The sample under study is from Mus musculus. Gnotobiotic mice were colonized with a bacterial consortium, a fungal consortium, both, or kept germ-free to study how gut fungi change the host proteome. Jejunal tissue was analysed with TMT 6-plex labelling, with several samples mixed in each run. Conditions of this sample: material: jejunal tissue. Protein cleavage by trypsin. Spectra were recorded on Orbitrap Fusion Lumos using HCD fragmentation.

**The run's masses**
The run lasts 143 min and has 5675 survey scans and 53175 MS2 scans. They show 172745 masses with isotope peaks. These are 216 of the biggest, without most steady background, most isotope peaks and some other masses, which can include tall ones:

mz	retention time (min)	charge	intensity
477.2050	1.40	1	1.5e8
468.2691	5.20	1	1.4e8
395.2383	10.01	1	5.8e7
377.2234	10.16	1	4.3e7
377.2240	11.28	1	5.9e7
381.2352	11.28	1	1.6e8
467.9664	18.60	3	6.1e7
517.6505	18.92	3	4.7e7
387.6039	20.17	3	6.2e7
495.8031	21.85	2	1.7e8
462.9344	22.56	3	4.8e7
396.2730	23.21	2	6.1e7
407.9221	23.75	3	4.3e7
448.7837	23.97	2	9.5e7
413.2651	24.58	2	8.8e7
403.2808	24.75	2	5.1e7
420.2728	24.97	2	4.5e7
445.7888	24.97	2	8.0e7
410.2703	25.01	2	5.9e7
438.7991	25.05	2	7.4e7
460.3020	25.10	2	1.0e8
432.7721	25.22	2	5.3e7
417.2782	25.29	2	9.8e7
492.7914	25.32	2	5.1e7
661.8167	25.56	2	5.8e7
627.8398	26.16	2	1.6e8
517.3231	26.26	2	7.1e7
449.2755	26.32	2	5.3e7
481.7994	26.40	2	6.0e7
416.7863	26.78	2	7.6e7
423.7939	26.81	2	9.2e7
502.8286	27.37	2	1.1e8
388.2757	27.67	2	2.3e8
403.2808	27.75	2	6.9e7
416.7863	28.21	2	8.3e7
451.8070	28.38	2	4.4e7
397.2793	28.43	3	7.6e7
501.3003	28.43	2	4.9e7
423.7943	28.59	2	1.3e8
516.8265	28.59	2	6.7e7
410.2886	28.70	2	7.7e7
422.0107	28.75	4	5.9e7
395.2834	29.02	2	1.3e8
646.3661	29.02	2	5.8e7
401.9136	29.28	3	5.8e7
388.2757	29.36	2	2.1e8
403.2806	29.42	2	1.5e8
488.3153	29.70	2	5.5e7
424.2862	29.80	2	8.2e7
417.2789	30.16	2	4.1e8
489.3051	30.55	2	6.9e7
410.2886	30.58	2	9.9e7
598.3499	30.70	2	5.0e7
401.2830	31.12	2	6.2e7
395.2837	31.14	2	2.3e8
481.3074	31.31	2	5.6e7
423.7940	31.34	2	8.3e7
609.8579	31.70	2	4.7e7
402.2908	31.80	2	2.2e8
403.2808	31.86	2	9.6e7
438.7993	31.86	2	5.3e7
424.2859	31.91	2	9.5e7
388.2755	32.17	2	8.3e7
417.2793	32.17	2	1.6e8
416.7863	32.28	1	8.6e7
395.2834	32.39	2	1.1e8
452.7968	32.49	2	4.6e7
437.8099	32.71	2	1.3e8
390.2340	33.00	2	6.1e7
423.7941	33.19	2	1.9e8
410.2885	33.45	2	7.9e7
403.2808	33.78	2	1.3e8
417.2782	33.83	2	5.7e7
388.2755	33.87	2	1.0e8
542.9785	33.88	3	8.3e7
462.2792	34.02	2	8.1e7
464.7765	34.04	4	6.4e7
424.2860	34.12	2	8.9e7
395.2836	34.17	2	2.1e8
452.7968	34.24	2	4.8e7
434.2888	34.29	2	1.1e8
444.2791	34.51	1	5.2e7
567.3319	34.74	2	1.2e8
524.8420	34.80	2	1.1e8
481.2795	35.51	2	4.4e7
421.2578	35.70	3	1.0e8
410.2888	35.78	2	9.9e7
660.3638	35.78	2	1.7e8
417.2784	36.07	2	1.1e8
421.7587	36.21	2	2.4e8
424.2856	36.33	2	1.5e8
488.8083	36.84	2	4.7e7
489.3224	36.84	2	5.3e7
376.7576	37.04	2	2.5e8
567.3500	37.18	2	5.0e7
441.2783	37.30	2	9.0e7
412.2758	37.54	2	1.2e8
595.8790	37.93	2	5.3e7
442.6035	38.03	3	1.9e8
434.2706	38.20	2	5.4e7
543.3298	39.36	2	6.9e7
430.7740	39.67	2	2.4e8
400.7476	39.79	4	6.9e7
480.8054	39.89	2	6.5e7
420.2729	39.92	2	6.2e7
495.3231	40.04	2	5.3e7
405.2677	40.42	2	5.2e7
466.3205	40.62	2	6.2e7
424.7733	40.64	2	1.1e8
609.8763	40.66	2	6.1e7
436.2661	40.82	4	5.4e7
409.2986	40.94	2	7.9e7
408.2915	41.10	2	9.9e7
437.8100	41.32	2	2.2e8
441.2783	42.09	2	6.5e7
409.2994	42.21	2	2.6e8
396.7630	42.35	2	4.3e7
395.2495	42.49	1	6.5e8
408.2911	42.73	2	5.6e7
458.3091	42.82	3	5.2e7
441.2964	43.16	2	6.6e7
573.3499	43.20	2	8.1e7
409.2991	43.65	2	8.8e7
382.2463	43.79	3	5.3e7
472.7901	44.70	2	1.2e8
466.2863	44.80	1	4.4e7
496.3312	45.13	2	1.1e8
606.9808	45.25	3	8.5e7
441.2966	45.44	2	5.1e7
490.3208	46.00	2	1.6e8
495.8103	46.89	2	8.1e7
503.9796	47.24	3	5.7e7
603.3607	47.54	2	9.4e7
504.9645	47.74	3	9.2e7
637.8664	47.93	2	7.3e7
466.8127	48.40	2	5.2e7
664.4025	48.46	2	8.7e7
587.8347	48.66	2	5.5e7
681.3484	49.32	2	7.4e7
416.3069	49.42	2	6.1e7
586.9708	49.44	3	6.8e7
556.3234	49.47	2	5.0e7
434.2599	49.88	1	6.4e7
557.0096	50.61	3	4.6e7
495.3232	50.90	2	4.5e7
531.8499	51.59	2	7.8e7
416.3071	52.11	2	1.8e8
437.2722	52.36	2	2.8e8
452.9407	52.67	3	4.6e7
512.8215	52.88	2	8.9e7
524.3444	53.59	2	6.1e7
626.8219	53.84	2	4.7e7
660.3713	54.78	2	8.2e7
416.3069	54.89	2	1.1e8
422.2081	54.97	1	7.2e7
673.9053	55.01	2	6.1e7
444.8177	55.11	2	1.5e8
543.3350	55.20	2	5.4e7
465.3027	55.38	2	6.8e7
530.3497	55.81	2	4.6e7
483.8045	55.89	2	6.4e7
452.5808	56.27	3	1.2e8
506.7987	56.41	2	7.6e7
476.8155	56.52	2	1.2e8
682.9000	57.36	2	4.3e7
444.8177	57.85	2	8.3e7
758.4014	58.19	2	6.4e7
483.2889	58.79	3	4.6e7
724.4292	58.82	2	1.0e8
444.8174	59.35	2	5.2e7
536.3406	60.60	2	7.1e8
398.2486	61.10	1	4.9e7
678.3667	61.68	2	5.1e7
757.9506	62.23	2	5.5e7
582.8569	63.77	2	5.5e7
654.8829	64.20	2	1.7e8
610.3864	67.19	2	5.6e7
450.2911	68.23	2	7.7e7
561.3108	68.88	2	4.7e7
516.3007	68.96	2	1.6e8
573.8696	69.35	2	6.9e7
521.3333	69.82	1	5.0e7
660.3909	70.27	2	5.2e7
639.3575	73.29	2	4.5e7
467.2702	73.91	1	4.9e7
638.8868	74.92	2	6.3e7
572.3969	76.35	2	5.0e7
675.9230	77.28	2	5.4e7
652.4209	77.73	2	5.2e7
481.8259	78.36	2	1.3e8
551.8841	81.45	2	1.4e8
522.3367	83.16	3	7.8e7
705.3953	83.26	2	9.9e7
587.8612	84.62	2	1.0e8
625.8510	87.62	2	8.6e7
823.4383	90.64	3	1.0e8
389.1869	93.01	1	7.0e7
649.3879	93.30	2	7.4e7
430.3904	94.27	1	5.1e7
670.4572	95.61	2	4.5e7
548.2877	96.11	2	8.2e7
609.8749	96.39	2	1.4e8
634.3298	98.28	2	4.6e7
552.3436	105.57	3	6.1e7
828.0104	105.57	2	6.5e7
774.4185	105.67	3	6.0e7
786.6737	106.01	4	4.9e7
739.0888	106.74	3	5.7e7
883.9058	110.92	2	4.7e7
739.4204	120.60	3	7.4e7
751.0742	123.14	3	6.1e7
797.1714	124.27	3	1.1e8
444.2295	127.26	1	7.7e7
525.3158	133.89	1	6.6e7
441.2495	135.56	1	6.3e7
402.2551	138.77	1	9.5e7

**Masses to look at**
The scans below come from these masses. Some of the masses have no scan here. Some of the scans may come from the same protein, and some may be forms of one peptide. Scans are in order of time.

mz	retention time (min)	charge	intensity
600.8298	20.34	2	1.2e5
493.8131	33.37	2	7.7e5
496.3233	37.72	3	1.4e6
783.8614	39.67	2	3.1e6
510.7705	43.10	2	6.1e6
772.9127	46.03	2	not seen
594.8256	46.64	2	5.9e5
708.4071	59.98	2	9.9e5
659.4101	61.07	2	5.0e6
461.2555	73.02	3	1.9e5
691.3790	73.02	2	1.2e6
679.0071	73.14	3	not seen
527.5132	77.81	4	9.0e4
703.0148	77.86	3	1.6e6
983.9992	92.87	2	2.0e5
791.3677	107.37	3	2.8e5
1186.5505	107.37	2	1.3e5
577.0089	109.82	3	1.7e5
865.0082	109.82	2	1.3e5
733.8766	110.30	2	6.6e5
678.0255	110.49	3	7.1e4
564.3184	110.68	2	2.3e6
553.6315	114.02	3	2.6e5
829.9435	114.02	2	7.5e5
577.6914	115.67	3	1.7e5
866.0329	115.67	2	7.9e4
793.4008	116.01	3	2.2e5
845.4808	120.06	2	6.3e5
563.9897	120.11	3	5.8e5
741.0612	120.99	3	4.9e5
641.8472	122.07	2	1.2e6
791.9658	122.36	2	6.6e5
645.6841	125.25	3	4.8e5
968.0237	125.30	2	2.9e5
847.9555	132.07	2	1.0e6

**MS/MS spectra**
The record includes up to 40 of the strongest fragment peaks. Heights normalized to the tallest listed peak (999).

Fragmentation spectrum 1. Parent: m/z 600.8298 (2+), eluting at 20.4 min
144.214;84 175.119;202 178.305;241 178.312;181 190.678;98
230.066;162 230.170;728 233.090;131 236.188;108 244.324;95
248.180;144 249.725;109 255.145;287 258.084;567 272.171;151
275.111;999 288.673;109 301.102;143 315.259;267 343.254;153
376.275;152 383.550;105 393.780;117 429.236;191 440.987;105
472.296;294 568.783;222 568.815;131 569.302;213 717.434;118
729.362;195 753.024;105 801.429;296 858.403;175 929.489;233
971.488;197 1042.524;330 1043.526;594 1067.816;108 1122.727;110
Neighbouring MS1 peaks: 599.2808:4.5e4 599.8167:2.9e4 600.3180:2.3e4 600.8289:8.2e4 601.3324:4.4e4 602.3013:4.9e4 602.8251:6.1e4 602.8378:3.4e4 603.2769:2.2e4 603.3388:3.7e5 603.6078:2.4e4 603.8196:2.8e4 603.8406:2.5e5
Match: [TMT6plex]-LEQNSQPR (confidence 95%)
From: C-C motif chemokine 9 (Ccl9, P51670)
Fragment assignments:
* 175.119 = y1+
* 230.170 = whole tag
* 255.145 = y2-NH3+
* 272.171 = y2+
* 315.259 = a1+
* 343.254 = b1+
* 472.296 = b2+
* 729.362 = y6+
* 801.429 = b5+
* 858.403 = y7+
* 929.489 = b6+

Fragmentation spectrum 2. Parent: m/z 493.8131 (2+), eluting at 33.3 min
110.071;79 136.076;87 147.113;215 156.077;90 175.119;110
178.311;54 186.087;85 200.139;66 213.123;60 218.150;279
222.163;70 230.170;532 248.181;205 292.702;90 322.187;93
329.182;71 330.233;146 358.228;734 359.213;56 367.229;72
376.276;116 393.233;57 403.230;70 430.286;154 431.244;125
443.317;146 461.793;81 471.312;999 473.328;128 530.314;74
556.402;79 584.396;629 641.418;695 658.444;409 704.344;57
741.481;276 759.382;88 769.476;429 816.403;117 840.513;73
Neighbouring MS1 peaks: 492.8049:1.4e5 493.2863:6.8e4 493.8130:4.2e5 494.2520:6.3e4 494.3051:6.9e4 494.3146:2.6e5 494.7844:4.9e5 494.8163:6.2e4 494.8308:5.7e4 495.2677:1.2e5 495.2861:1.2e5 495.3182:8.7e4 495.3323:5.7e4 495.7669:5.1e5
Match: not identified

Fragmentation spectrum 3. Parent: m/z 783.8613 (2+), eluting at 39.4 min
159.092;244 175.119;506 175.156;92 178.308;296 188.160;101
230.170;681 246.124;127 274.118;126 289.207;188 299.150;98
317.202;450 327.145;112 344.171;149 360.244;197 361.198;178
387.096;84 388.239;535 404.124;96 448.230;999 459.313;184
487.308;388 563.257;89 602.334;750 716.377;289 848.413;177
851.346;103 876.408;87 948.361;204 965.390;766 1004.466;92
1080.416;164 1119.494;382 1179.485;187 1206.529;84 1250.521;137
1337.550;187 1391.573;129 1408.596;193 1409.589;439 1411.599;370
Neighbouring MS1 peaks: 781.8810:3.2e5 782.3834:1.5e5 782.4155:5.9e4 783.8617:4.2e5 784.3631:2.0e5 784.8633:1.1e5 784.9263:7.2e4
Match: [TMT6plex]-SAVDNC[Carbamidomethyl]QDSWR (confidence 99%)
From: 6-phosphogluconate dehydrogenase, decarboxylating (Pgd, Q9DCD0)
Fragment assignments:
* 159.092 = imm. W
* 175.119 = y1+
* 230.170 = whole tag
* 246.124 = SW-CO internal
* 274.118 = SW internal
* 289.207 = a1+
* 317.202 = b1+
* 344.171 = y2-NH3+
* 360.244 = a2+
* 361.198 = y2+
* 388.239 = b2+
* 404.124 = C[Carbamidomethyl]QD internal
* 448.230 = y3+
* 459.313 = a3+
* 487.308 = b3+
* 563.257 = y4+
* 602.334 = b4+
* 716.377 = b5+
* 848.413 = a6+
* 851.346 = y6+
* 876.408 = b6+
* 948.361 = y7-NH3+
* 965.390 = y7+
* 1004.466 = b7+
* 1080.416 = y8+
* 1119.494 = b8+
* 1179.485 = y9+
* 1206.529 = b9+
* 1250.521 = y10+

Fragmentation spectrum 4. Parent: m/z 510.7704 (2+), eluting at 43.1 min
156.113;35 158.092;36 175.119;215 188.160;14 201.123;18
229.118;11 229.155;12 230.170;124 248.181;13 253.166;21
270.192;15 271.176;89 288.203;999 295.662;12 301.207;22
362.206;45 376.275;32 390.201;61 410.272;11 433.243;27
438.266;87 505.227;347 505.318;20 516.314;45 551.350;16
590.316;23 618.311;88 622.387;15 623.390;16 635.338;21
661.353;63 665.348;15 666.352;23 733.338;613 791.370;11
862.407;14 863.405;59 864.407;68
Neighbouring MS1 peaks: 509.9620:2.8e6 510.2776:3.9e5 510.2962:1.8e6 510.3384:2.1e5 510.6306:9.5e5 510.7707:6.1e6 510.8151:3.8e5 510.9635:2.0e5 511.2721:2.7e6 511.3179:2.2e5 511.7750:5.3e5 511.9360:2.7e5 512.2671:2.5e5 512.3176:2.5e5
Match: [TMT6plex]-DAMADIR (confidence 75%); none of these (confidence 25%)
From: Coiled-coil domain-containing protein 158 (Ccdc158, Q8CDI6), if the peptide is right
Fragment assignments:
* 158.092 = y1-NH3+
* 175.119 = y1+
* 201.123 = DI-CO internal
* 229.118 = DI internal
* 230.170 = whole tag
* 270.192 = y2-H2O+
* 271.176 = y2-NH3+
* 288.203 = y2+
* 590.316 = a4+
* 618.311 = b4+
* 733.338 = b5+

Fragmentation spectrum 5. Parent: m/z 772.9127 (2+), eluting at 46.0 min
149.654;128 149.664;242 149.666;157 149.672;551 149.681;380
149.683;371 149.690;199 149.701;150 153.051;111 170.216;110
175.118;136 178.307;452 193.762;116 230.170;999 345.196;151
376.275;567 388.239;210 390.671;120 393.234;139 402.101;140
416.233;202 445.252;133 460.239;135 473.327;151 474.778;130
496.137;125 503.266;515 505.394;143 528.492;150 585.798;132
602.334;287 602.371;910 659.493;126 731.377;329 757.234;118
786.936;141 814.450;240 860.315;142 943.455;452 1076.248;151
Match: [TMT6plex]-DASVEPDPEK[TMT6plex] (confidence 99%)
From: NADH dehydrogenase [ubiquinone] 1 beta subcomplex subunit 7 (Ndufb7, Q9CR61)
Fragment assignments:
* 230.170 = whole tag
* 345.196 = b1+
* 376.275 = y1+
* 388.239 = a2+
* 416.233 = b2+
* 503.266 = b3+
* 602.334 = b4+
* 602.371 = y3+
* 731.377 = b5+
* 814.450 = y5+
* 943.455 = b7+

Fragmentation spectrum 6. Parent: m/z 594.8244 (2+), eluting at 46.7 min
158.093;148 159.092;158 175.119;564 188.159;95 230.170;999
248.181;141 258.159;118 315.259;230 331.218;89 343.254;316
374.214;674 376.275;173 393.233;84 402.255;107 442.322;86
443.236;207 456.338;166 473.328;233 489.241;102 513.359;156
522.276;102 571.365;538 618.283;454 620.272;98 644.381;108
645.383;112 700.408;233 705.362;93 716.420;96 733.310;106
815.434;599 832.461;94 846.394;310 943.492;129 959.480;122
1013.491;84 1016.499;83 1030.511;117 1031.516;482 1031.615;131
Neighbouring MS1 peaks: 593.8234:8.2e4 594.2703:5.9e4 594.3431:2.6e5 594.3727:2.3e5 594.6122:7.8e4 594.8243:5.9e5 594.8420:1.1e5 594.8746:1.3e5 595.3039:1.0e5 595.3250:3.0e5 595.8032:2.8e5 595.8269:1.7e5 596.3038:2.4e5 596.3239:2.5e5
Match: [TMT6plex]-LLDADGEAR (confidence 98%)
From: Treslin (Ticrr, Q8BQ33)
Fragment assignments:
* 158.093 = y1-NH3+
* 175.119 = y1+
* 230.170 = whole tag
* 315.259 = a1+
* 343.254 = b1+
* 456.338 = b2+
* 571.365 = b3+
* 618.283 = y6+
* 733.310 = y7+
* 846.394 = y8+
* 943.492 = b7+

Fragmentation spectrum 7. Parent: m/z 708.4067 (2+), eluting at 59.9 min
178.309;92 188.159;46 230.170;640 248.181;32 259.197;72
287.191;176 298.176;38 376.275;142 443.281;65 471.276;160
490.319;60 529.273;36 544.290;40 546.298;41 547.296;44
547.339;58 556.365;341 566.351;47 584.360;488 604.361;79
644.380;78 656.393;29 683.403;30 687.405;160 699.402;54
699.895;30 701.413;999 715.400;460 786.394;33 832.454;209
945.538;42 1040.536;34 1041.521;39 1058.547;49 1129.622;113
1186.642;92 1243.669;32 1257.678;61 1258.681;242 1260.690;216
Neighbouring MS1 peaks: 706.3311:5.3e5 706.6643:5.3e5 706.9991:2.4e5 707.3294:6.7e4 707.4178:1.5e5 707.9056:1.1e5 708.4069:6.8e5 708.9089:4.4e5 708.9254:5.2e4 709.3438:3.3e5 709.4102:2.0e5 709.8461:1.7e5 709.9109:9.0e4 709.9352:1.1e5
Match: [TMT6plex]-GPSLMPGGNK[TMT6plex] (confidence 99%)
From: 6-phosphogluconate dehydrogenase, decarboxylating (Pgd, Q9DCD0)
Fragment assignments:
* 230.170 = whole tag
* 259.197 = a1+
* 287.191 = b1+
* 298.176 = PSL internal
* 376.275 = y1+
* 443.281 = a3+
* 471.276 = b3+
* 490.319 = y2+
* 547.339 = y3+
* 556.365 = a4+
* 566.351 = b4-H2O+
* 584.360 = b4+
* 604.361 = y4+
* 687.405 = a5+
* 699.402 = prec-H2O++
* 699.895 = prec-NH3++
* 701.413 = y5+
* 715.400 = b5+
* 832.454 = y6+
* 945.538 = y7+
* 1040.536 = b9+
* 1129.622 = y9+

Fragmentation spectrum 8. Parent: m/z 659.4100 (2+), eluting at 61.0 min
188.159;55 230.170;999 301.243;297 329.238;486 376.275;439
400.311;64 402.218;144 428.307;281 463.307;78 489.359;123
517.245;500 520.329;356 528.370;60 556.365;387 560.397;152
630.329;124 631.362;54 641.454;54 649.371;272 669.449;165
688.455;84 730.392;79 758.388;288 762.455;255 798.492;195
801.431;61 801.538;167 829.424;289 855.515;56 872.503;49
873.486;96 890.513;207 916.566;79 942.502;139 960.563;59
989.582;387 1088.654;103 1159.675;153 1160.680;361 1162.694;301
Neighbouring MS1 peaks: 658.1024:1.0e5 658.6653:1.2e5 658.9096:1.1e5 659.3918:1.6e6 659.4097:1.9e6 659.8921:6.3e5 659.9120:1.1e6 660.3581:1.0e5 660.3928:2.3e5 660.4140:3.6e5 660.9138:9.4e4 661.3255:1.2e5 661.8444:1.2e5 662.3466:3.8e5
Match: [TMT6plex]-VVQLEGSK[TMT6plex] (confidence 99%)
From: 6-phosphogluconate dehydrogenase, decarboxylating (Pgd, Q9DCD0)
Fragment assignments:
* 230.170 = whole tag
* 301.243 = a1+
* 329.238 = b1+
* 376.275 = y1+
* 400.311 = a2+
* 428.307 = b2+
* 463.307 = y2+
* 520.329 = y3+
* 528.370 = a3+
* 556.365 = b3+
* 631.362 = y4-H2O+
* 641.454 = a4+
* 649.371 = y4+
* 669.449 = b4+
* 762.455 = y5+
* 798.492 = b5+
* 855.515 = b6+
* 872.503 = y6-H2O+
* 873.486 = y6-NH3+
* 890.513 = y6+
* 989.582 = y7+
Probably co-isolated: [TMT6plex]-GDDLQAIK[TMT6plex], 2+, precursor 659.39. Ions: b2+ 402.218, y2+ 489.359, b3+ 517.245, y3+ 560.397, b4+ 630.329, y4+ 688.455, b5+ 758.388, y5+ 801.538, b6+ 829.424, y6+ 916.566, b7+ 942.502

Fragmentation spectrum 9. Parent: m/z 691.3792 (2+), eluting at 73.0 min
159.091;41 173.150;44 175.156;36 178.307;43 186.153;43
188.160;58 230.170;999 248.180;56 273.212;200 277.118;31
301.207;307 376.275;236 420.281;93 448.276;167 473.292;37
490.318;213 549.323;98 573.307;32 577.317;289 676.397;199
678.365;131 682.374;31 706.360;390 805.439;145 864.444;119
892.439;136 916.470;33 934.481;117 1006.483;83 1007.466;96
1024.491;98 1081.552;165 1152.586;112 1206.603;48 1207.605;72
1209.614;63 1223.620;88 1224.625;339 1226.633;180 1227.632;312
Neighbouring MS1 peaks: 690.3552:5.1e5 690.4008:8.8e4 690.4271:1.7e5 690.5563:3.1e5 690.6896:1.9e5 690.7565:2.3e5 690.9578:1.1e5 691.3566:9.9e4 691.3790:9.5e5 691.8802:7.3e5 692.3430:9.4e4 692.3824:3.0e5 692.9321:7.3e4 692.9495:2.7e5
Match: [TMT6plex]-AFEEWNK[TMT6plex] (confidence 99%)
From: 6-phosphogluconate dehydrogenase, decarboxylating (Pgd, Q9DCD0)
Fragment assignments:
* 159.091 = imm. W
* 230.170 = whole tag
* 273.212 = a1+
* 277.118 = FE internal
* 301.207 = b1+
* 376.275 = y1+
* 420.281 = a2+
* 448.276 = b2+
* 473.292 = y2-NH3+
* 490.318 = y2+
* 549.323 = a3+
* 577.317 = b3+
* 676.397 = y3+
* 678.365 = a4+
* 682.374 = prec-H2O++
* 706.360 = b4+
* 805.439 = y4+
* 864.444 = a5+
* 892.439 = b5+
* 916.470 = y5-H2O+
* 934.481 = y5+
* 1006.483 = b6+
* 1081.552 = y6+

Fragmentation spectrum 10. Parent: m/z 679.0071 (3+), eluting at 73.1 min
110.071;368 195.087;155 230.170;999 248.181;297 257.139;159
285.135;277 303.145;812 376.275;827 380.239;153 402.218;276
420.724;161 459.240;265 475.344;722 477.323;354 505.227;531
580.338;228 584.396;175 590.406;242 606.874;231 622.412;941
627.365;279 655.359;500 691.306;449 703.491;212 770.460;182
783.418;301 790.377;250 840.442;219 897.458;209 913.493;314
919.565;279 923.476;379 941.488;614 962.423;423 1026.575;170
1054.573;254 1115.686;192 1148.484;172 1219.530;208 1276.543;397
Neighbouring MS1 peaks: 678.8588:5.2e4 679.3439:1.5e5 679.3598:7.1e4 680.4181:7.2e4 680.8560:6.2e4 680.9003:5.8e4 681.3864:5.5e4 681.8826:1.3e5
Match: [TMT6plex]-C[Carbamidomethyl]DWVGDEGAGHFVK[TMT6plex] (confidence 99%)
From: 6-phosphogluconate dehydrogenase, decarboxylating (Pgd, Q9DCD0)
Fragment assignments:
* 110.071 = imm. H
* 230.170 = whole tag
* 376.275 = y1+
* 380.239 = y4++
* 475.344 = y2+
* 505.227 = b2+
* 622.412 = y3+
* 691.306 = b3+
* 790.377 = b4+
* 962.423 = b6+
* 1148.484 = b8+
* 1219.530 = b9+
* 1276.543 = b10+

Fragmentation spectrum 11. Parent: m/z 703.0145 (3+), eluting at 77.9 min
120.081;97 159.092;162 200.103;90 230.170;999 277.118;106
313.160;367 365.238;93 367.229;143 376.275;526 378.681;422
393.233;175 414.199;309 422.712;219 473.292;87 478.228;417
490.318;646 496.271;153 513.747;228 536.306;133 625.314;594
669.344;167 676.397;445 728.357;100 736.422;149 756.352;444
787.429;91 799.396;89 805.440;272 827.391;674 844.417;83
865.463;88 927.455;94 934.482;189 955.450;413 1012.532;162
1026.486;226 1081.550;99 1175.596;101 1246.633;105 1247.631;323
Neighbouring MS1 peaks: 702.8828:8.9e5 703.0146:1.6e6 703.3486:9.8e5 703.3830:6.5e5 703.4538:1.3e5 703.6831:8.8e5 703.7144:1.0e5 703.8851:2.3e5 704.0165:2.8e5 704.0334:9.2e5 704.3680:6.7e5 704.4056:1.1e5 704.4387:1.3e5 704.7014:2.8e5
Relative to scan 9, this peptide measures about 725.28 Da heavier. Recurring here: scan 9's y1+, y2+, y3+, y4+, y5+ and y6+. Moved by the same mass: scan 9's b1+ to 1026.486 (b7+ here).
Match: [TMT6plex]-HEEMAQAFEEWNK[TMT6plex] (confidence 99%)
From: 6-phosphogluconate dehydrogenase, decarboxylating (Pgd, Q9DCD0)
Fragment assignments:
* 120.081 = imm. F
* 159.092 = imm. W
* 200.103 = AQ internal
* 230.170 = whole tag
* 277.118 = FE internal
* 313.160 = b3++
* 367.229 = b1+
* 376.275 = y1+
* 378.681 = b4++
* 414.199 = b5++
* 473.292 = y2-NH3+
* 478.228 = b6++
* 490.318 = y2+
* 496.271 = b2+
* 513.747 = b7++
* 625.314 = b3+
* 676.397 = y3+
* 728.357 = a4+
* 756.352 = b4+
* 787.429 = y4-H2O+
* 799.396 = a5+
* 805.440 = y4+
* 827.391 = b5+
* 927.455 = a6+
* 934.482 = y5+
* 955.450 = b6+
* 1026.486 = b7+
* 1081.550 = y6+

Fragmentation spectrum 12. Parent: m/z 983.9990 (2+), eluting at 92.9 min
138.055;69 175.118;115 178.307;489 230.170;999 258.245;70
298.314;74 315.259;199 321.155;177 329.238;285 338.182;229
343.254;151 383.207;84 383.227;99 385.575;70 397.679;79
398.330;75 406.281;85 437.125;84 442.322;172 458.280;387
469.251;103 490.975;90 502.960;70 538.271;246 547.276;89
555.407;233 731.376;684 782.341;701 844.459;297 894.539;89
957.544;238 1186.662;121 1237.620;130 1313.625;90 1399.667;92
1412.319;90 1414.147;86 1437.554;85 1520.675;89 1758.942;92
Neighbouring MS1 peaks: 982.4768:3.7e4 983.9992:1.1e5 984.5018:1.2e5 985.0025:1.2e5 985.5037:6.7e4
Match: [TMT6plex]-LDTGDIIIDGGNSEYR (confidence 99%)
From: 6-phosphogluconate dehydrogenase, decarboxylating (Pgd, Q9DCD0)
Fragment assignments:
* 175.118 = y1+
* 230.170 = whole tag
* 315.259 = a1+
* 321.155 = y2-NH3+
* 338.182 = y2+
* 343.254 = b1+
* 458.280 = b2+
* 731.376 = b5+
* 782.341 = y7+
* 844.459 = b6+
* 957.544 = b7+

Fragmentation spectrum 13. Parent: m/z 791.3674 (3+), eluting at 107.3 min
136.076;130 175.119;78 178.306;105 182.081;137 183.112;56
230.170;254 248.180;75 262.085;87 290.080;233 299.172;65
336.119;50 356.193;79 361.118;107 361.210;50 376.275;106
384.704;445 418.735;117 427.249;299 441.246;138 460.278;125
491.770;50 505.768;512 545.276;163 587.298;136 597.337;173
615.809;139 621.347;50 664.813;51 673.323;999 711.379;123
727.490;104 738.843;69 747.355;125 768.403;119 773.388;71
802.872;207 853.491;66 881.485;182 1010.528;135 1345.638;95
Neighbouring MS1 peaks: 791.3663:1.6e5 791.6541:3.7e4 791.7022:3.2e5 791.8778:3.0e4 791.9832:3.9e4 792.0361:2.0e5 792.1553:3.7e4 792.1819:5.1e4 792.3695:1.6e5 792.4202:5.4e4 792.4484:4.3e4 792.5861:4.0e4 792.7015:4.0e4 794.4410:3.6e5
Match: [TMT6plex]-MVHNGIEYGDMQLIC[Carbamidomethyl]EAY (confidence 99%)
From: 6-phosphogluconate dehydrogenase, decarboxylating (Pgd, Q9DCD0)
Fragment assignments:
* 136.076 = imm. Y
* 182.081 = y1+
* 230.170 = whole tag
* 262.085 = C[Carbamidomethyl]E-CO internal
* 290.080 = C[Carbamidomethyl]E internal
* 299.172 = b3++
* 336.119 = YGD internal
* 356.193 = b4++
* 361.118 = C[Carbamidomethyl]EA internal
* 361.210 = b1+
* 384.704 = b5++
* 441.246 = b6++
* 460.278 = b2+
* 505.768 = b7++
* 587.298 = b8++
* 597.337 = b3+
* 615.809 = b9++
* 664.813 = b10-NH3++
* 673.323 = b10++
* 711.379 = b4+
* 738.843 = b11++
* 768.403 = b5+
* 802.872 = b12++
* 853.491 = a6+
* 881.485 = b6+
* 1010.528 = b7+
* 1345.638 = b10+

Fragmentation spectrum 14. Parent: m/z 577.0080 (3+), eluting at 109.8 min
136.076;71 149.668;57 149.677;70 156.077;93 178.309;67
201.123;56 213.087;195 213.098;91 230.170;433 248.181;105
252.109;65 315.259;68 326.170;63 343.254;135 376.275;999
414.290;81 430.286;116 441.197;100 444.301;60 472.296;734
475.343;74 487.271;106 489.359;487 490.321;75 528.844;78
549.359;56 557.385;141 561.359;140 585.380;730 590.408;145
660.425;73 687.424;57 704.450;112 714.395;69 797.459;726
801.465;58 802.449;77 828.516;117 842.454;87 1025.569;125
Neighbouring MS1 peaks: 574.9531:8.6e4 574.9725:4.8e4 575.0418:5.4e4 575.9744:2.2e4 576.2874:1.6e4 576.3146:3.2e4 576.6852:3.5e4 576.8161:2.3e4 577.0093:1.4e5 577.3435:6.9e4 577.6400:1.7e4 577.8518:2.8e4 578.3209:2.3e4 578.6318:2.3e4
Match: [TMT6plex]-LEIPDLDNTIK[TMT6plex] (confidence 99%)
From: Very-long-chain 3-oxoacyl-CoA reductase (Hsd17b12, O70503)
Fragment assignments:
* 213.087 = PD internal
* 230.170 = whole tag
* 315.259 = a1+
* 326.170 = IPD internal
* 343.254 = b1+
* 376.275 = y1+
* 441.197 = PDLD internal
* 444.301 = a2+
* 472.296 = b2+
* 489.359 = y2+
* 557.385 = a3+
* 585.380 = b3+
* 590.408 = y3+
* 687.424 = y4-NH3+
* 704.450 = y4+
* 797.459 = b5+
* 801.465 = y5-H2O+
* 802.449 = y5-NH3+
* 1025.569 = b7+

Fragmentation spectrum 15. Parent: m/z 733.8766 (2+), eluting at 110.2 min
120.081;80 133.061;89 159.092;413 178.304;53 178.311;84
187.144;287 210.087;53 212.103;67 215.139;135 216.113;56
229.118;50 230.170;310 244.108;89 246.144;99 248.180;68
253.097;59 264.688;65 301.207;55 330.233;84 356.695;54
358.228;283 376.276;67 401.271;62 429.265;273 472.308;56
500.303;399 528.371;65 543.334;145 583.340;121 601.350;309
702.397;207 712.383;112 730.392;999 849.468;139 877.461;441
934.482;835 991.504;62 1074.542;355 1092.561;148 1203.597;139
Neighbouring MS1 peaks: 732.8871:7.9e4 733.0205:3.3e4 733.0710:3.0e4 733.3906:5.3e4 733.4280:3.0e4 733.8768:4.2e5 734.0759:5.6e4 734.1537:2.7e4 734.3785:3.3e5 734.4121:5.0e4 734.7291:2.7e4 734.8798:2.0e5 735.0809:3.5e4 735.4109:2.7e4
Match: [TMT6plex]-QAATEFGWTLN (confidence 99%)
From: 6-phosphogluconate dehydrogenase, decarboxylating (Pgd, Q9DCD0)
Fragment assignments:
* 120.081 = imm. F
* 133.061 = y1+
* 159.092 = imm. W
* 187.144 = TL-CO internal
* 215.139 = TL internal
* 216.113 = GW-CO internal
* 229.118 = y2-NH3+
* 230.170 = whole tag
* 244.108 = GW internal
* 246.144 = y2+
* 330.233 = a1+
* 358.228 = b1+
* 401.271 = a2+
* 429.265 = b2+
* 472.308 = a3+
* 500.303 = b3+
* 583.340 = b4-H2O+
* 601.350 = b4+
* 702.397 = a5+
* 712.383 = b5-H2O+
* 730.392 = b5+
* 849.468 = a6+
* 877.461 = b6+
* 934.482 = b7+
* 1203.597 = b9-H2O+

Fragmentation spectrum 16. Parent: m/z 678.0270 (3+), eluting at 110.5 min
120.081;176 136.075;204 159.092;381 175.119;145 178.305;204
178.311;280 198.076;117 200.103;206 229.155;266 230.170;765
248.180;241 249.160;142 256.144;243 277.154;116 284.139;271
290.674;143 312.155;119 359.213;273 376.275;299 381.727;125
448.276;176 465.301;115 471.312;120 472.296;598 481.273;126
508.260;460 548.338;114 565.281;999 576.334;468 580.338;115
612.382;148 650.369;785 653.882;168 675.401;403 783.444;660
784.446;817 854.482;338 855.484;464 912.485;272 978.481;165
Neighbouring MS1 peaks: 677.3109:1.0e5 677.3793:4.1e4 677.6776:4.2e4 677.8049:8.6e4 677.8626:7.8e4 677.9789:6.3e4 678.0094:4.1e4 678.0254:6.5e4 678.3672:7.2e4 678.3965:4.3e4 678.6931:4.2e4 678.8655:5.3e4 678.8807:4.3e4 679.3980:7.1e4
Match: [TMT6plex]-AFQVWC[Carbamidomethyl]VGNEALVGPR (confidence 90%)
From: Very-long-chain 3-oxoacyl-CoA reductase (Hsd17b12, O70503)
Fragment assignments:
* 120.081 = imm. F
* 159.092 = imm. W
* 175.119 = y1+
* 230.170 = whole tag
* 448.276 = b2+
* 548.338 = a3+
* 576.334 = b3+
* 612.382 = y6+
* 675.401 = b4+
* 912.485 = y9+

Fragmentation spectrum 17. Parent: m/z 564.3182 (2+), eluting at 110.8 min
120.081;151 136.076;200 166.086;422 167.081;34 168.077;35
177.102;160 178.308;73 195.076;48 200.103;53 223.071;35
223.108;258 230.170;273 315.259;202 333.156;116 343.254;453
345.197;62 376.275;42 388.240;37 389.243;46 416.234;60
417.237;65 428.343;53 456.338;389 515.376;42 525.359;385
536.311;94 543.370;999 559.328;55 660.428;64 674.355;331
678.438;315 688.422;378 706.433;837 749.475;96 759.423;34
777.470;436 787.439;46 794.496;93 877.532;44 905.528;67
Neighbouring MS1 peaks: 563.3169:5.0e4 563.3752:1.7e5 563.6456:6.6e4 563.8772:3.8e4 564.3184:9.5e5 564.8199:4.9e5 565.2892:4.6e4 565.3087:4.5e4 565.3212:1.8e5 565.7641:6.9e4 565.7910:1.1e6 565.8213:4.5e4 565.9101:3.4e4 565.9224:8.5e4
Match: [TMT6plex]-IISYAQGF (confidence 99%)
From: 6-phosphogluconate dehydrogenase, decarboxylating (Pgd, Q9DCD0)
Fragment assignments:
* 120.081 = imm. F
* 136.076 = imm. Y
* 166.086 = y1+
* 200.103 = AQ internal
* 223.108 = y2+
* 230.170 = whole tag
* 315.259 = a1+
* 333.156 = y3-H2O+
* 343.254 = b1+
* 428.343 = a2+
* 456.338 = b2+
* 515.376 = a3+
* 525.359 = b3-H2O+
* 543.370 = b3+
* 678.438 = a4+
* 688.422 = b4-H2O+
* 706.433 = b4+
* 749.475 = a5+
* 777.470 = b5+
* 877.532 = a6+
* 905.528 = b6+

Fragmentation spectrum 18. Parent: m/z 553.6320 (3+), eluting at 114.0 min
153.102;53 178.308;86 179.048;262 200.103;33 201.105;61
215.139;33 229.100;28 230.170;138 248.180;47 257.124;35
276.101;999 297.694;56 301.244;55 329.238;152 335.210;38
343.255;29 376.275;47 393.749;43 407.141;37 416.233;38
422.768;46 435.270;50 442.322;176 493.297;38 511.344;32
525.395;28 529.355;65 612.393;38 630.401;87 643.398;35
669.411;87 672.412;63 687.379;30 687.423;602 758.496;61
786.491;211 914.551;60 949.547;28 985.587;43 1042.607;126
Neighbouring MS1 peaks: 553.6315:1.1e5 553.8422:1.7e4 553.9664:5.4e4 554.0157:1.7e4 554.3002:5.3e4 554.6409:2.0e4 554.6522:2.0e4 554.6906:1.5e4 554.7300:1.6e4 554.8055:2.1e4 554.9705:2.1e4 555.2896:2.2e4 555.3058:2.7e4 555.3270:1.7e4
Match: [TMT6plex]-VISTGVQAGIPMPC[Carbamidomethyl] (confidence 99%)
From: 6-phosphogluconate dehydrogenase, decarboxylating (Pgd, Q9DCD0)
Fragment assignments:
* 179.048 = y1+
* 200.103 = QA internal
* 201.105 = PM-CO internal
* 229.100 = PM internal
* 230.170 = whole tag
* 257.124 = QAG internal
* 276.101 = y2+
* 301.244 = a1+
* 329.238 = b1+
* 407.141 = y3+
* 442.322 = b2+
* 511.344 = b3-H2O+
* 529.355 = b3+
* 612.393 = b4-H2O+
* 630.401 = b4+
* 669.411 = b5-H2O+
* 687.423 = b5+
* 758.496 = a6+
* 786.491 = b6+
* 914.551 = b7+
* 985.587 = b8+
* 1042.607 = b9+

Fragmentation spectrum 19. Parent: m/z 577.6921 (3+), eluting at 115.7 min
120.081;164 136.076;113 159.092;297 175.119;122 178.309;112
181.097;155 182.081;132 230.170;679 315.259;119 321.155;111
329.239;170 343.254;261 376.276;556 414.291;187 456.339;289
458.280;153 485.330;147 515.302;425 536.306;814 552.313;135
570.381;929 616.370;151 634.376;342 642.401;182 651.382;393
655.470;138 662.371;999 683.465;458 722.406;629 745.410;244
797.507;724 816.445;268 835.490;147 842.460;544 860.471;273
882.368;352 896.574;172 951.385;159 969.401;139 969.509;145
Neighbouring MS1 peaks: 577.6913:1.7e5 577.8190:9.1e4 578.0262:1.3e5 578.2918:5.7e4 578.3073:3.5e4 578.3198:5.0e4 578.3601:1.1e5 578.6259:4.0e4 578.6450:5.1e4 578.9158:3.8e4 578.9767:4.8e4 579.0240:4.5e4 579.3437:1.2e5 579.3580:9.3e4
Match: [TMT6plex]-LININVLSVC[Carbamidomethyl]K[TMT6plex] (confidence 99%)
From: Very-long-chain 3-oxoacyl-CoA reductase (Hsd17b12, O70503)
Fragment assignments:
* 230.170 = whole tag
* 315.259 = a1+
* 343.254 = b1+
* 376.276 = y1+
* 456.339 = b2+
* 536.306 = y2+
* 570.381 = b3+
* 655.470 = a4+
* 683.465 = b4+
* 722.406 = y4+
* 797.507 = b5+
* 835.490 = y5+
* 896.574 = b6+

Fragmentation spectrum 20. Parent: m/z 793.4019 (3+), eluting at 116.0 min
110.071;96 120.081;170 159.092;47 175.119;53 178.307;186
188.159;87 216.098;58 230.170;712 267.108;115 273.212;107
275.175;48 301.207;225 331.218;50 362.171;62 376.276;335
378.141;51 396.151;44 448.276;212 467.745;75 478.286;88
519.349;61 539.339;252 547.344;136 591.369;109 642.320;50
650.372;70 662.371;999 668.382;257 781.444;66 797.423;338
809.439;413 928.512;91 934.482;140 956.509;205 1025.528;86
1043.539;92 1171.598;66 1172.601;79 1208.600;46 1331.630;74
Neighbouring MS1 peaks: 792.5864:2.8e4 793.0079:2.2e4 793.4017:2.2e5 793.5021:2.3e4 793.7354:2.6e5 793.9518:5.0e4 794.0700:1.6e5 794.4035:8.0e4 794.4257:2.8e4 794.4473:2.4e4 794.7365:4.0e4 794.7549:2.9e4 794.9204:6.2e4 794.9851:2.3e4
Match: [TMT6plex]-AFVDFFSQC[Carbamidomethyl]LHEEYK[TMT6plex] (confidence 99%)
From: Very-long-chain 3-oxoacyl-CoA reductase (Hsd17b12, O70503)
Fragment assignments:
* 110.071 = imm. H
* 120.081 = imm. F
* 216.098 = SQ internal
* 230.170 = whole tag
* 267.108 = HE internal
* 273.212 = a1+
* 301.207 = b1+
* 362.171 = FVD internal
* 376.276 = y1+
* 378.141 = HEE-H2O internal
* 396.151 = HEE internal
* 448.276 = b2+
* 467.745 = y5++
* 519.349 = a3+
* 539.339 = y2+
* 547.344 = b3+
* 650.372 = y3-H2O+
* 662.371 = b4+
* 668.382 = y3+
* 781.444 = a5+
* 797.423 = y4+
* 809.439 = b5+
* 928.512 = a6+
* 934.482 = y5+
* 956.509 = b6+
* 1025.528 = b7-H2O+
* 1043.539 = b7+
* 1171.598 = b8+
* 1172.601 = b8+ isotope
* 1331.630 = b9+

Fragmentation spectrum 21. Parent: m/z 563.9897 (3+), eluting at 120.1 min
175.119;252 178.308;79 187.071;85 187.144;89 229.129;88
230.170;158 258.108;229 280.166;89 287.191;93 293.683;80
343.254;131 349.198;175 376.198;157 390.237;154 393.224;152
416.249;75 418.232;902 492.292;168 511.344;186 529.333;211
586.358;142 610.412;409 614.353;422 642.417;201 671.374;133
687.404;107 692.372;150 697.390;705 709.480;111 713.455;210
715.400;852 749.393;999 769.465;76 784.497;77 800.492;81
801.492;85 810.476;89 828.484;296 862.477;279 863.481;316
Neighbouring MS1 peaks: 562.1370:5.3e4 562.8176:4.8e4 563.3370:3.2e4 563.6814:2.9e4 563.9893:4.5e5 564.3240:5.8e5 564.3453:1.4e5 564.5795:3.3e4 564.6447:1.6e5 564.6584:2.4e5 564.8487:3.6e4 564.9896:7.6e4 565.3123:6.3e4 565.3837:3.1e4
Match: [TMT6plex]-GMPVTLIGEAVFAR (confidence 99%)
From: 6-phosphogluconate dehydrogenase, decarboxylating (Pgd, Q9DCD0)
Fragment assignments:
* 175.119 = y1+
* 187.071 = GE internal
* 229.129 = y2-NH3+
* 230.170 = whole tag
* 258.108 = GEA internal
* 287.191 = b1+
* 376.198 = y3-NH3+
* 390.237 = a2+
* 393.224 = y3+
* 418.232 = b2+
* 492.292 = y4+
* 586.358 = a4+
* 614.353 = b4+
* 687.404 = a5+
* 692.372 = y6+
* 697.390 = b5-H2O+
* 715.400 = b5+
* 749.393 = y7+
* 800.492 = a6+
* 810.476 = b6-H2O+
* 828.484 = b6+
* 862.477 = y8+

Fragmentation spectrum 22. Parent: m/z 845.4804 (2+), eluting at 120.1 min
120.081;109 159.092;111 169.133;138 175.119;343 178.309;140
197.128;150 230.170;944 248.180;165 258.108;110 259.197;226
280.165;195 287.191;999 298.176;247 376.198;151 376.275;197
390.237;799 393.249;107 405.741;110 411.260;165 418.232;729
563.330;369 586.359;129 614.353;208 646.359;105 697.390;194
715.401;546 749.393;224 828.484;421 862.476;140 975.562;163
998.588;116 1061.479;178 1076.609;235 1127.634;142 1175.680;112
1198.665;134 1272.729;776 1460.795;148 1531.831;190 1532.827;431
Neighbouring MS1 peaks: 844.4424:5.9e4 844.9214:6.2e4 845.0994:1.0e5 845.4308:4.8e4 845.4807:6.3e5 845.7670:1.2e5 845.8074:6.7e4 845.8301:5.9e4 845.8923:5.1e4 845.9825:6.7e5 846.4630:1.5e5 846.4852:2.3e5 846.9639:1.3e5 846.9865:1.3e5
Same neutral mass as scan 21, at another charge and at about the same time. The peaks in common include that scan's b1+, b2+, b4+, b5+, b6+, y1+, y7+ and y8+.
Match: [TMT6plex]-GMPVTLIGEAVFAR (confidence 99%)
From: 6-phosphogluconate dehydrogenase, decarboxylating (Pgd, Q9DCD0)
Fragment assignments:
* 120.081 = imm. F
* 169.133 = PV-CO internal
* 175.119 = y1+
* 197.128 = PV internal
* 230.170 = whole tag
* 258.108 = GEA internal
* 259.197 = a1+
* 280.165 = PVT-H2O internal
* 287.191 = b1+
* 298.176 = PVT internal
* 376.198 = y3-NH3+
* 390.237 = a2+
* 411.260 = PVTL internal
* 418.232 = b2+
* 563.330 = y5+
* 586.359 = a4+
* 614.353 = b4+
* 697.390 = b5-H2O+
* 715.401 = b5+
* 749.393 = y7+
* 828.484 = b6+
* 862.476 = y8+
* 975.562 = y9+
* 998.588 = b8+
* 1076.609 = y10+
* 1127.634 = b9+
* 1175.680 = y11+
* 1198.665 = b10+
* 1272.729 = y12+

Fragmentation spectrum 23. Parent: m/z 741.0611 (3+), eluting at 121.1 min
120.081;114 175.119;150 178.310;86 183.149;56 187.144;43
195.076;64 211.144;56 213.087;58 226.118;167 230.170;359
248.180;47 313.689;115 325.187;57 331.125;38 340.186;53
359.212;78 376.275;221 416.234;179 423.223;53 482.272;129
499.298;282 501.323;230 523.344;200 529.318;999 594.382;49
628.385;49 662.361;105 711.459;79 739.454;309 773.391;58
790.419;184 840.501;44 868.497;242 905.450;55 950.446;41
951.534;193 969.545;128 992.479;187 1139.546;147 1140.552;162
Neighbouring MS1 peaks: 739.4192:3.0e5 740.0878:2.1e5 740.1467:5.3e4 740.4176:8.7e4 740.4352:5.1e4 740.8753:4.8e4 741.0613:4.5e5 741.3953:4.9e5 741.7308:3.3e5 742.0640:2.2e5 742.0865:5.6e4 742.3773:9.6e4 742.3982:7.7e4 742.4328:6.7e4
Match: [TMT6plex]-EGLPLETLFSDQYPQVR (confidence 99%)
From: Lysoplasmalogenase TMEM86B (Tmem86b, Q497J1)
Fragment assignments:
* 120.081 = imm. F
* 175.119 = y1+
* 183.149 = LP-CO internal
* 211.144 = LP internal
* 226.118 = PQ internal
* 230.170 = whole tag
* 325.187 = PQV internal
* 331.125 = SDQ internal
* 340.186 = PLE internal
* 359.212 = b1+
* 416.234 = b2+
* 482.272 = y4-NH3+
* 499.298 = y4+
* 501.323 = a3+
* 529.318 = b3+
* 662.361 = y5+
* 711.459 = a5+
* 739.454 = b5+
* 773.391 = y6-NH3+
* 790.419 = y6+
* 840.501 = a6+
* 868.497 = b6+
* 905.450 = y7+
* 951.534 = b7-H2O+
* 969.545 = b7+
* 992.479 = y8+
* 1139.546 = y9+
* 1140.552 = y9+ isotope

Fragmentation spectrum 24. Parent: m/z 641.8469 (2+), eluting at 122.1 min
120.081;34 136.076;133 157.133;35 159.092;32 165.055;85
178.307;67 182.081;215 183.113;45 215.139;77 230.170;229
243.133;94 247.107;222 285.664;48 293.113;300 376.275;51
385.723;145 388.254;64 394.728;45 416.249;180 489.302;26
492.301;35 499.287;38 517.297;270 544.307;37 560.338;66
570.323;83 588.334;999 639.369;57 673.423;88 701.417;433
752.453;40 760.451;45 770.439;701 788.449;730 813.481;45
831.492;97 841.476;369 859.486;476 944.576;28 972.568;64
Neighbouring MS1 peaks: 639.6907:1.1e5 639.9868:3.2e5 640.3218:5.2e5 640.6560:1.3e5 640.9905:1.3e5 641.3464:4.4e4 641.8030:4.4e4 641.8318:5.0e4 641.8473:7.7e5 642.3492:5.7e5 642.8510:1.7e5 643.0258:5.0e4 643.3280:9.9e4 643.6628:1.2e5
Match: [TMT6plex]-WTAISALEY (confidence 99%)
From: 6-phosphogluconate dehydrogenase, decarboxylating (Pgd, Q9DCD0)
Fragment assignments:
* 136.076 = imm. Y
* 159.092 = imm. W
* 182.081 = y1+
* 215.139 = LE-CO internal
* 230.170 = whole tag
* 243.133 = LE internal
* 293.113 = y2-H2O+
* 388.254 = a1+
* 416.249 = b1+
* 489.302 = a2+
* 499.287 = b2-H2O+
* 517.297 = b2+
* 560.338 = a3+
* 570.323 = b3-H2O+
* 588.334 = b3+
* 673.423 = a4+
* 701.417 = b4+
* 760.451 = a5+
* 770.439 = b5-H2O+
* 788.449 = b5+
* 831.492 = a6+
* 841.476 = b6-H2O+
* 859.486 = b6+
* 944.576 = a7+
* 972.568 = b7+

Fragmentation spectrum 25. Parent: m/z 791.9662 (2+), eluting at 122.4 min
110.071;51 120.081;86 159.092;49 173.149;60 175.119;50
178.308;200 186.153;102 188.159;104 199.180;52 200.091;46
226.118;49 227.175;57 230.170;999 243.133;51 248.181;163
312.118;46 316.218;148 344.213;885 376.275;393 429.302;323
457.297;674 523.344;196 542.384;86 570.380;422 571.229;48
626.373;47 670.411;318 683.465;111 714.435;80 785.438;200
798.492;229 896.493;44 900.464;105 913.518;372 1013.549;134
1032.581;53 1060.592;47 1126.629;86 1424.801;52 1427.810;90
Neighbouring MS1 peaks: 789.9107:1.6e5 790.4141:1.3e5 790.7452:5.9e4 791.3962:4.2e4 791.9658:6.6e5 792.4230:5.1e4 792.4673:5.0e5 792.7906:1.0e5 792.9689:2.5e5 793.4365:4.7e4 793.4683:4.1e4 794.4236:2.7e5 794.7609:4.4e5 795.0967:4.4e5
Match: [TMT6plex]-NLLLDDFFK[TMT6plex] (confidence 99%)
From: 6-phosphogluconate dehydrogenase, decarboxylating (Pgd, Q9DCD0)
Fragment assignments:
* 120.081 = imm. F
* 199.180 = LL-CO internal
* 227.175 = LL internal
* 230.170 = whole tag
* 316.218 = a1+
* 344.213 = b1+
* 376.275 = y1+
* 429.302 = a2+
* 457.297 = b2+
* 523.344 = y2+
* 542.384 = a3+
* 570.380 = b3+
* 670.411 = y3+
* 683.465 = b4+
* 785.438 = y4+
* 798.492 = b5+
* 896.493 = b6-NH3+
* 900.464 = y5+
* 913.518 = b6+
* 1013.549 = y6+
* 1060.592 = b7+
* 1126.629 = y7+

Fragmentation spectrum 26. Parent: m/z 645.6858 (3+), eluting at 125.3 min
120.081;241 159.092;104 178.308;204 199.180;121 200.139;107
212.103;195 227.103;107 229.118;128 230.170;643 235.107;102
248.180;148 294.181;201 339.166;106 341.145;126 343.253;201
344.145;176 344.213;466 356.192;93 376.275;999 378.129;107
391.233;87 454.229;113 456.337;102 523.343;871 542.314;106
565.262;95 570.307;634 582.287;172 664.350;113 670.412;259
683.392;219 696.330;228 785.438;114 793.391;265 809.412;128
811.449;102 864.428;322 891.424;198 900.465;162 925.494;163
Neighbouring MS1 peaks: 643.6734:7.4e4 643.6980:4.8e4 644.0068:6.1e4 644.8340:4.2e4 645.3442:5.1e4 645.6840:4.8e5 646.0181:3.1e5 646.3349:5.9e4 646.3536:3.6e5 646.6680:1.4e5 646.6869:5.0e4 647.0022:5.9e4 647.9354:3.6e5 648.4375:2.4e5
Relative to scan 25, this peptide measures about 352.12 Da heavier. Recurring here: scan 25's y1+, y2+, y3+, y4+ and y5+. Moved by the same mass: scan 25's b1+ to 696.330 (b6+ here), b2+ to 809.412 (b7+ here).
Match: NPELQNLLLDDFFK[TMT6plex] (confidence 99%)
From: 6-phosphogluconate dehydrogenase, decarboxylating (Pgd, Q9DCD0)
Fragment assignments:
* 120.081 = imm. F
* 212.103 = b2+
* 227.103 = PE internal
* 229.118 = LD internal
* 230.170 = whole tag
* 341.145 = b3+
* 344.145 = LDD internal
* 356.192 = LQN internal
* 376.275 = y1+
* 378.129 = DDF internal
* 454.229 = b4+
* 523.343 = y2+
* 565.262 = b5-NH3+
* 582.287 = b5+
* 670.412 = y3+
* 696.330 = b6+
* 785.438 = y4+
* 809.412 = b7+
* 900.465 = y5+

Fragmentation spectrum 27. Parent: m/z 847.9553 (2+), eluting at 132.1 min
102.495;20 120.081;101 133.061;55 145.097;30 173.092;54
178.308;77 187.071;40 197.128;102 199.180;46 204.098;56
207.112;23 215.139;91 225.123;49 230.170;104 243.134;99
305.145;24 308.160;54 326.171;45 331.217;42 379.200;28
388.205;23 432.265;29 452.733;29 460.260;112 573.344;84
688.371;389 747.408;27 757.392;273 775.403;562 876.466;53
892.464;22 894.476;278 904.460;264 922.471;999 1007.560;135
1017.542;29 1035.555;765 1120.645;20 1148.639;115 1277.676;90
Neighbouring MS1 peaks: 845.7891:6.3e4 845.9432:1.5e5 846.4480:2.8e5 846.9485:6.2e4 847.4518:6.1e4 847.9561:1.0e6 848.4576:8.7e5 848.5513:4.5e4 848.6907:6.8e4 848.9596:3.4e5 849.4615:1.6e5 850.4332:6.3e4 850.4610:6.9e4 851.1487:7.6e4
Match: [TMT6plex]-TELDSFLIEITAN (confidence 99%)
From: 6-phosphogluconate dehydrogenase, decarboxylating (Pgd, Q9DCD0)
Fragment assignments:
* 120.081 = imm. F
* 133.061 = y1+
* 145.097 = TA-CO internal
* 173.092 = TA internal
* 187.071 = y2-NH3+
* 197.128 = IT-H2O internal
* 204.098 = y2+
* 215.139 = IT internal
* 225.123 = EL-H2O internal
* 230.170 = whole tag
* 243.134 = EL internal
* 305.145 = y3+
* 331.217 = b1+
* 432.265 = a2+
* 460.260 = b2+
* 573.344 = b3+
* 688.371 = b4+
* 747.408 = a5+
* 757.392 = b5-H2O+
* 775.403 = b5+
* 894.476 = a6+
* 904.460 = b6-H2O+
* 922.471 = b6+
* 1007.560 = a7+
* 1017.542 = b7-H2O+
* 1035.555 = b7+
* 1120.645 = a8+
* 1148.639 = b8+
* 1277.676 = b9+

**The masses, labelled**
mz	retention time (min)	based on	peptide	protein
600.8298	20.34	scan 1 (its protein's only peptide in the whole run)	[TMT6plex]-LEQNSQPR	Ccl9 (rests on one peptide)
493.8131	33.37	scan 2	no label	-
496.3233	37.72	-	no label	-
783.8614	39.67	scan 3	[TMT6plex]-SAVDNC[Carbamidomethyl]QDSWR	Pgd
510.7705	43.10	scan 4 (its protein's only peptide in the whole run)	[TMT6plex]-DAMADIR (uncertain)	Ccdc158, if the peptide is right (rests on one peptide)
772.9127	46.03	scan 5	[TMT6plex]-DASVEPDPEK[TMT6plex]	Ndufb7
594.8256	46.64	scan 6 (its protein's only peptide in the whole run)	[TMT6plex]-LLDADGEAR	Ticrr (rests on one peptide)
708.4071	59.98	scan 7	[TMT6plex]-GPSLMPGGNK[TMT6plex]	Pgd
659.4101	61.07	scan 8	[TMT6plex]-VVQLEGSK[TMT6plex]	Pgd
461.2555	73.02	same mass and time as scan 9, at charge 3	[TMT6plex]-AFEEWNK[TMT6plex]	Pgd
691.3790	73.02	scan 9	[TMT6plex]-AFEEWNK[TMT6plex]	Pgd
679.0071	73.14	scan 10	[TMT6plex]-C[Carbamidomethyl]DWVGDEGAGHFVK[TMT6plex]	Pgd
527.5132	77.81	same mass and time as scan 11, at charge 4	[TMT6plex]-HEEMAQAFEEWNK[TMT6plex]	Pgd
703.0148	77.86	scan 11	[TMT6plex]-HEEMAQAFEEWNK[TMT6plex]	Pgd
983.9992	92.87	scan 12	[TMT6plex]-LDTGDIIIDGGNSEYR	Pgd
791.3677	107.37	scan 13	[TMT6plex]-MVHNGIEYGDMQLIC[Carbamidomethyl]EAY	Pgd
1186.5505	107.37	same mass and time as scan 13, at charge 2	[TMT6plex]-MVHNGIEYGDMQLIC[Carbamidomethyl]EAY	Pgd
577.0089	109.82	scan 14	[TMT6plex]-LEIPDLDNTIK[TMT6plex]	Hsd17b12
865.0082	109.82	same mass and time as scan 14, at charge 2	[TMT6plex]-LEIPDLDNTIK[TMT6plex]	Hsd17b12
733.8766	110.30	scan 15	[TMT6plex]-QAATEFGWTLN	Pgd
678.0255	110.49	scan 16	[TMT6plex]-AFQVWC[Carbamidomethyl]VGNEALVGPR	Hsd17b12
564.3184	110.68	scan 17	[TMT6plex]-IISYAQGF	Pgd
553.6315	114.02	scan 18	[TMT6plex]-VISTGVQAGIPMPC[Carbamidomethyl]	Pgd
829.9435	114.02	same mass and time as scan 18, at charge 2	[TMT6plex]-VISTGVQAGIPMPC[Carbamidomethyl]	Pgd
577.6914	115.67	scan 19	[TMT6plex]-LININVLSVC[Carbamidomethyl]K[TMT6plex]	Hsd17b12
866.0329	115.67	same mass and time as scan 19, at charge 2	[TMT6plex]-LININVLSVC[Carbamidomethyl]K[TMT6plex]	Hsd17b12
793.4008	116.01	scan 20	[TMT6plex]-AFVDFFSQC[Carbamidomethyl]LHEEYK[TMT6plex]	Hsd17b12
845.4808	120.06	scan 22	[TMT6plex]-GMPVTLIGEAVFAR	Pgd
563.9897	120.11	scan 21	[TMT6plex]-GMPVTLIGEAVFAR	Pgd
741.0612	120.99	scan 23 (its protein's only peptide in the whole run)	[TMT6plex]-EGLPLETLFSDQYPQVR	Tmem86b (rests on one peptide)
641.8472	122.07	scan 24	[TMT6plex]-WTAISALEY	Pgd
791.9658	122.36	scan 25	[TMT6plex]-NLLLDDFFK[TMT6plex]	Pgd
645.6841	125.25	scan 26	NPELQNLLLDDFFK[TMT6plex]	Pgd
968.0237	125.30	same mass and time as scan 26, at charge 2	NPELQNLLLDDFFK[TMT6plex]	Pgd
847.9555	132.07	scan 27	[TMT6plex]-TELDSFLIEITAN	Pgd

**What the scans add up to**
- Scans 3, 7, 8, 9, 10, 11, 12, 13, 15, 17, 18, 21, 22, 24, 25, 26 and 27: 16 peptides of 6-phosphogluconate dehydrogenase, decarboxylating (Pgd, Q9DCD0). These scans cover residues 92-107, 138-147, 171-202, 213-238, 266-288, 309-316, 332-339, 344-354, 383-407 and 409-422 of its 483 residues.
- Scans 14, 16, 19 and 20: 4 peptides of Very-long-chain 3-oxoacyl-CoA reductase (Hsd17b12, O70503). These scans cover residues 33-48, 145-155, 157-167 and 207-221 of its 312 residues.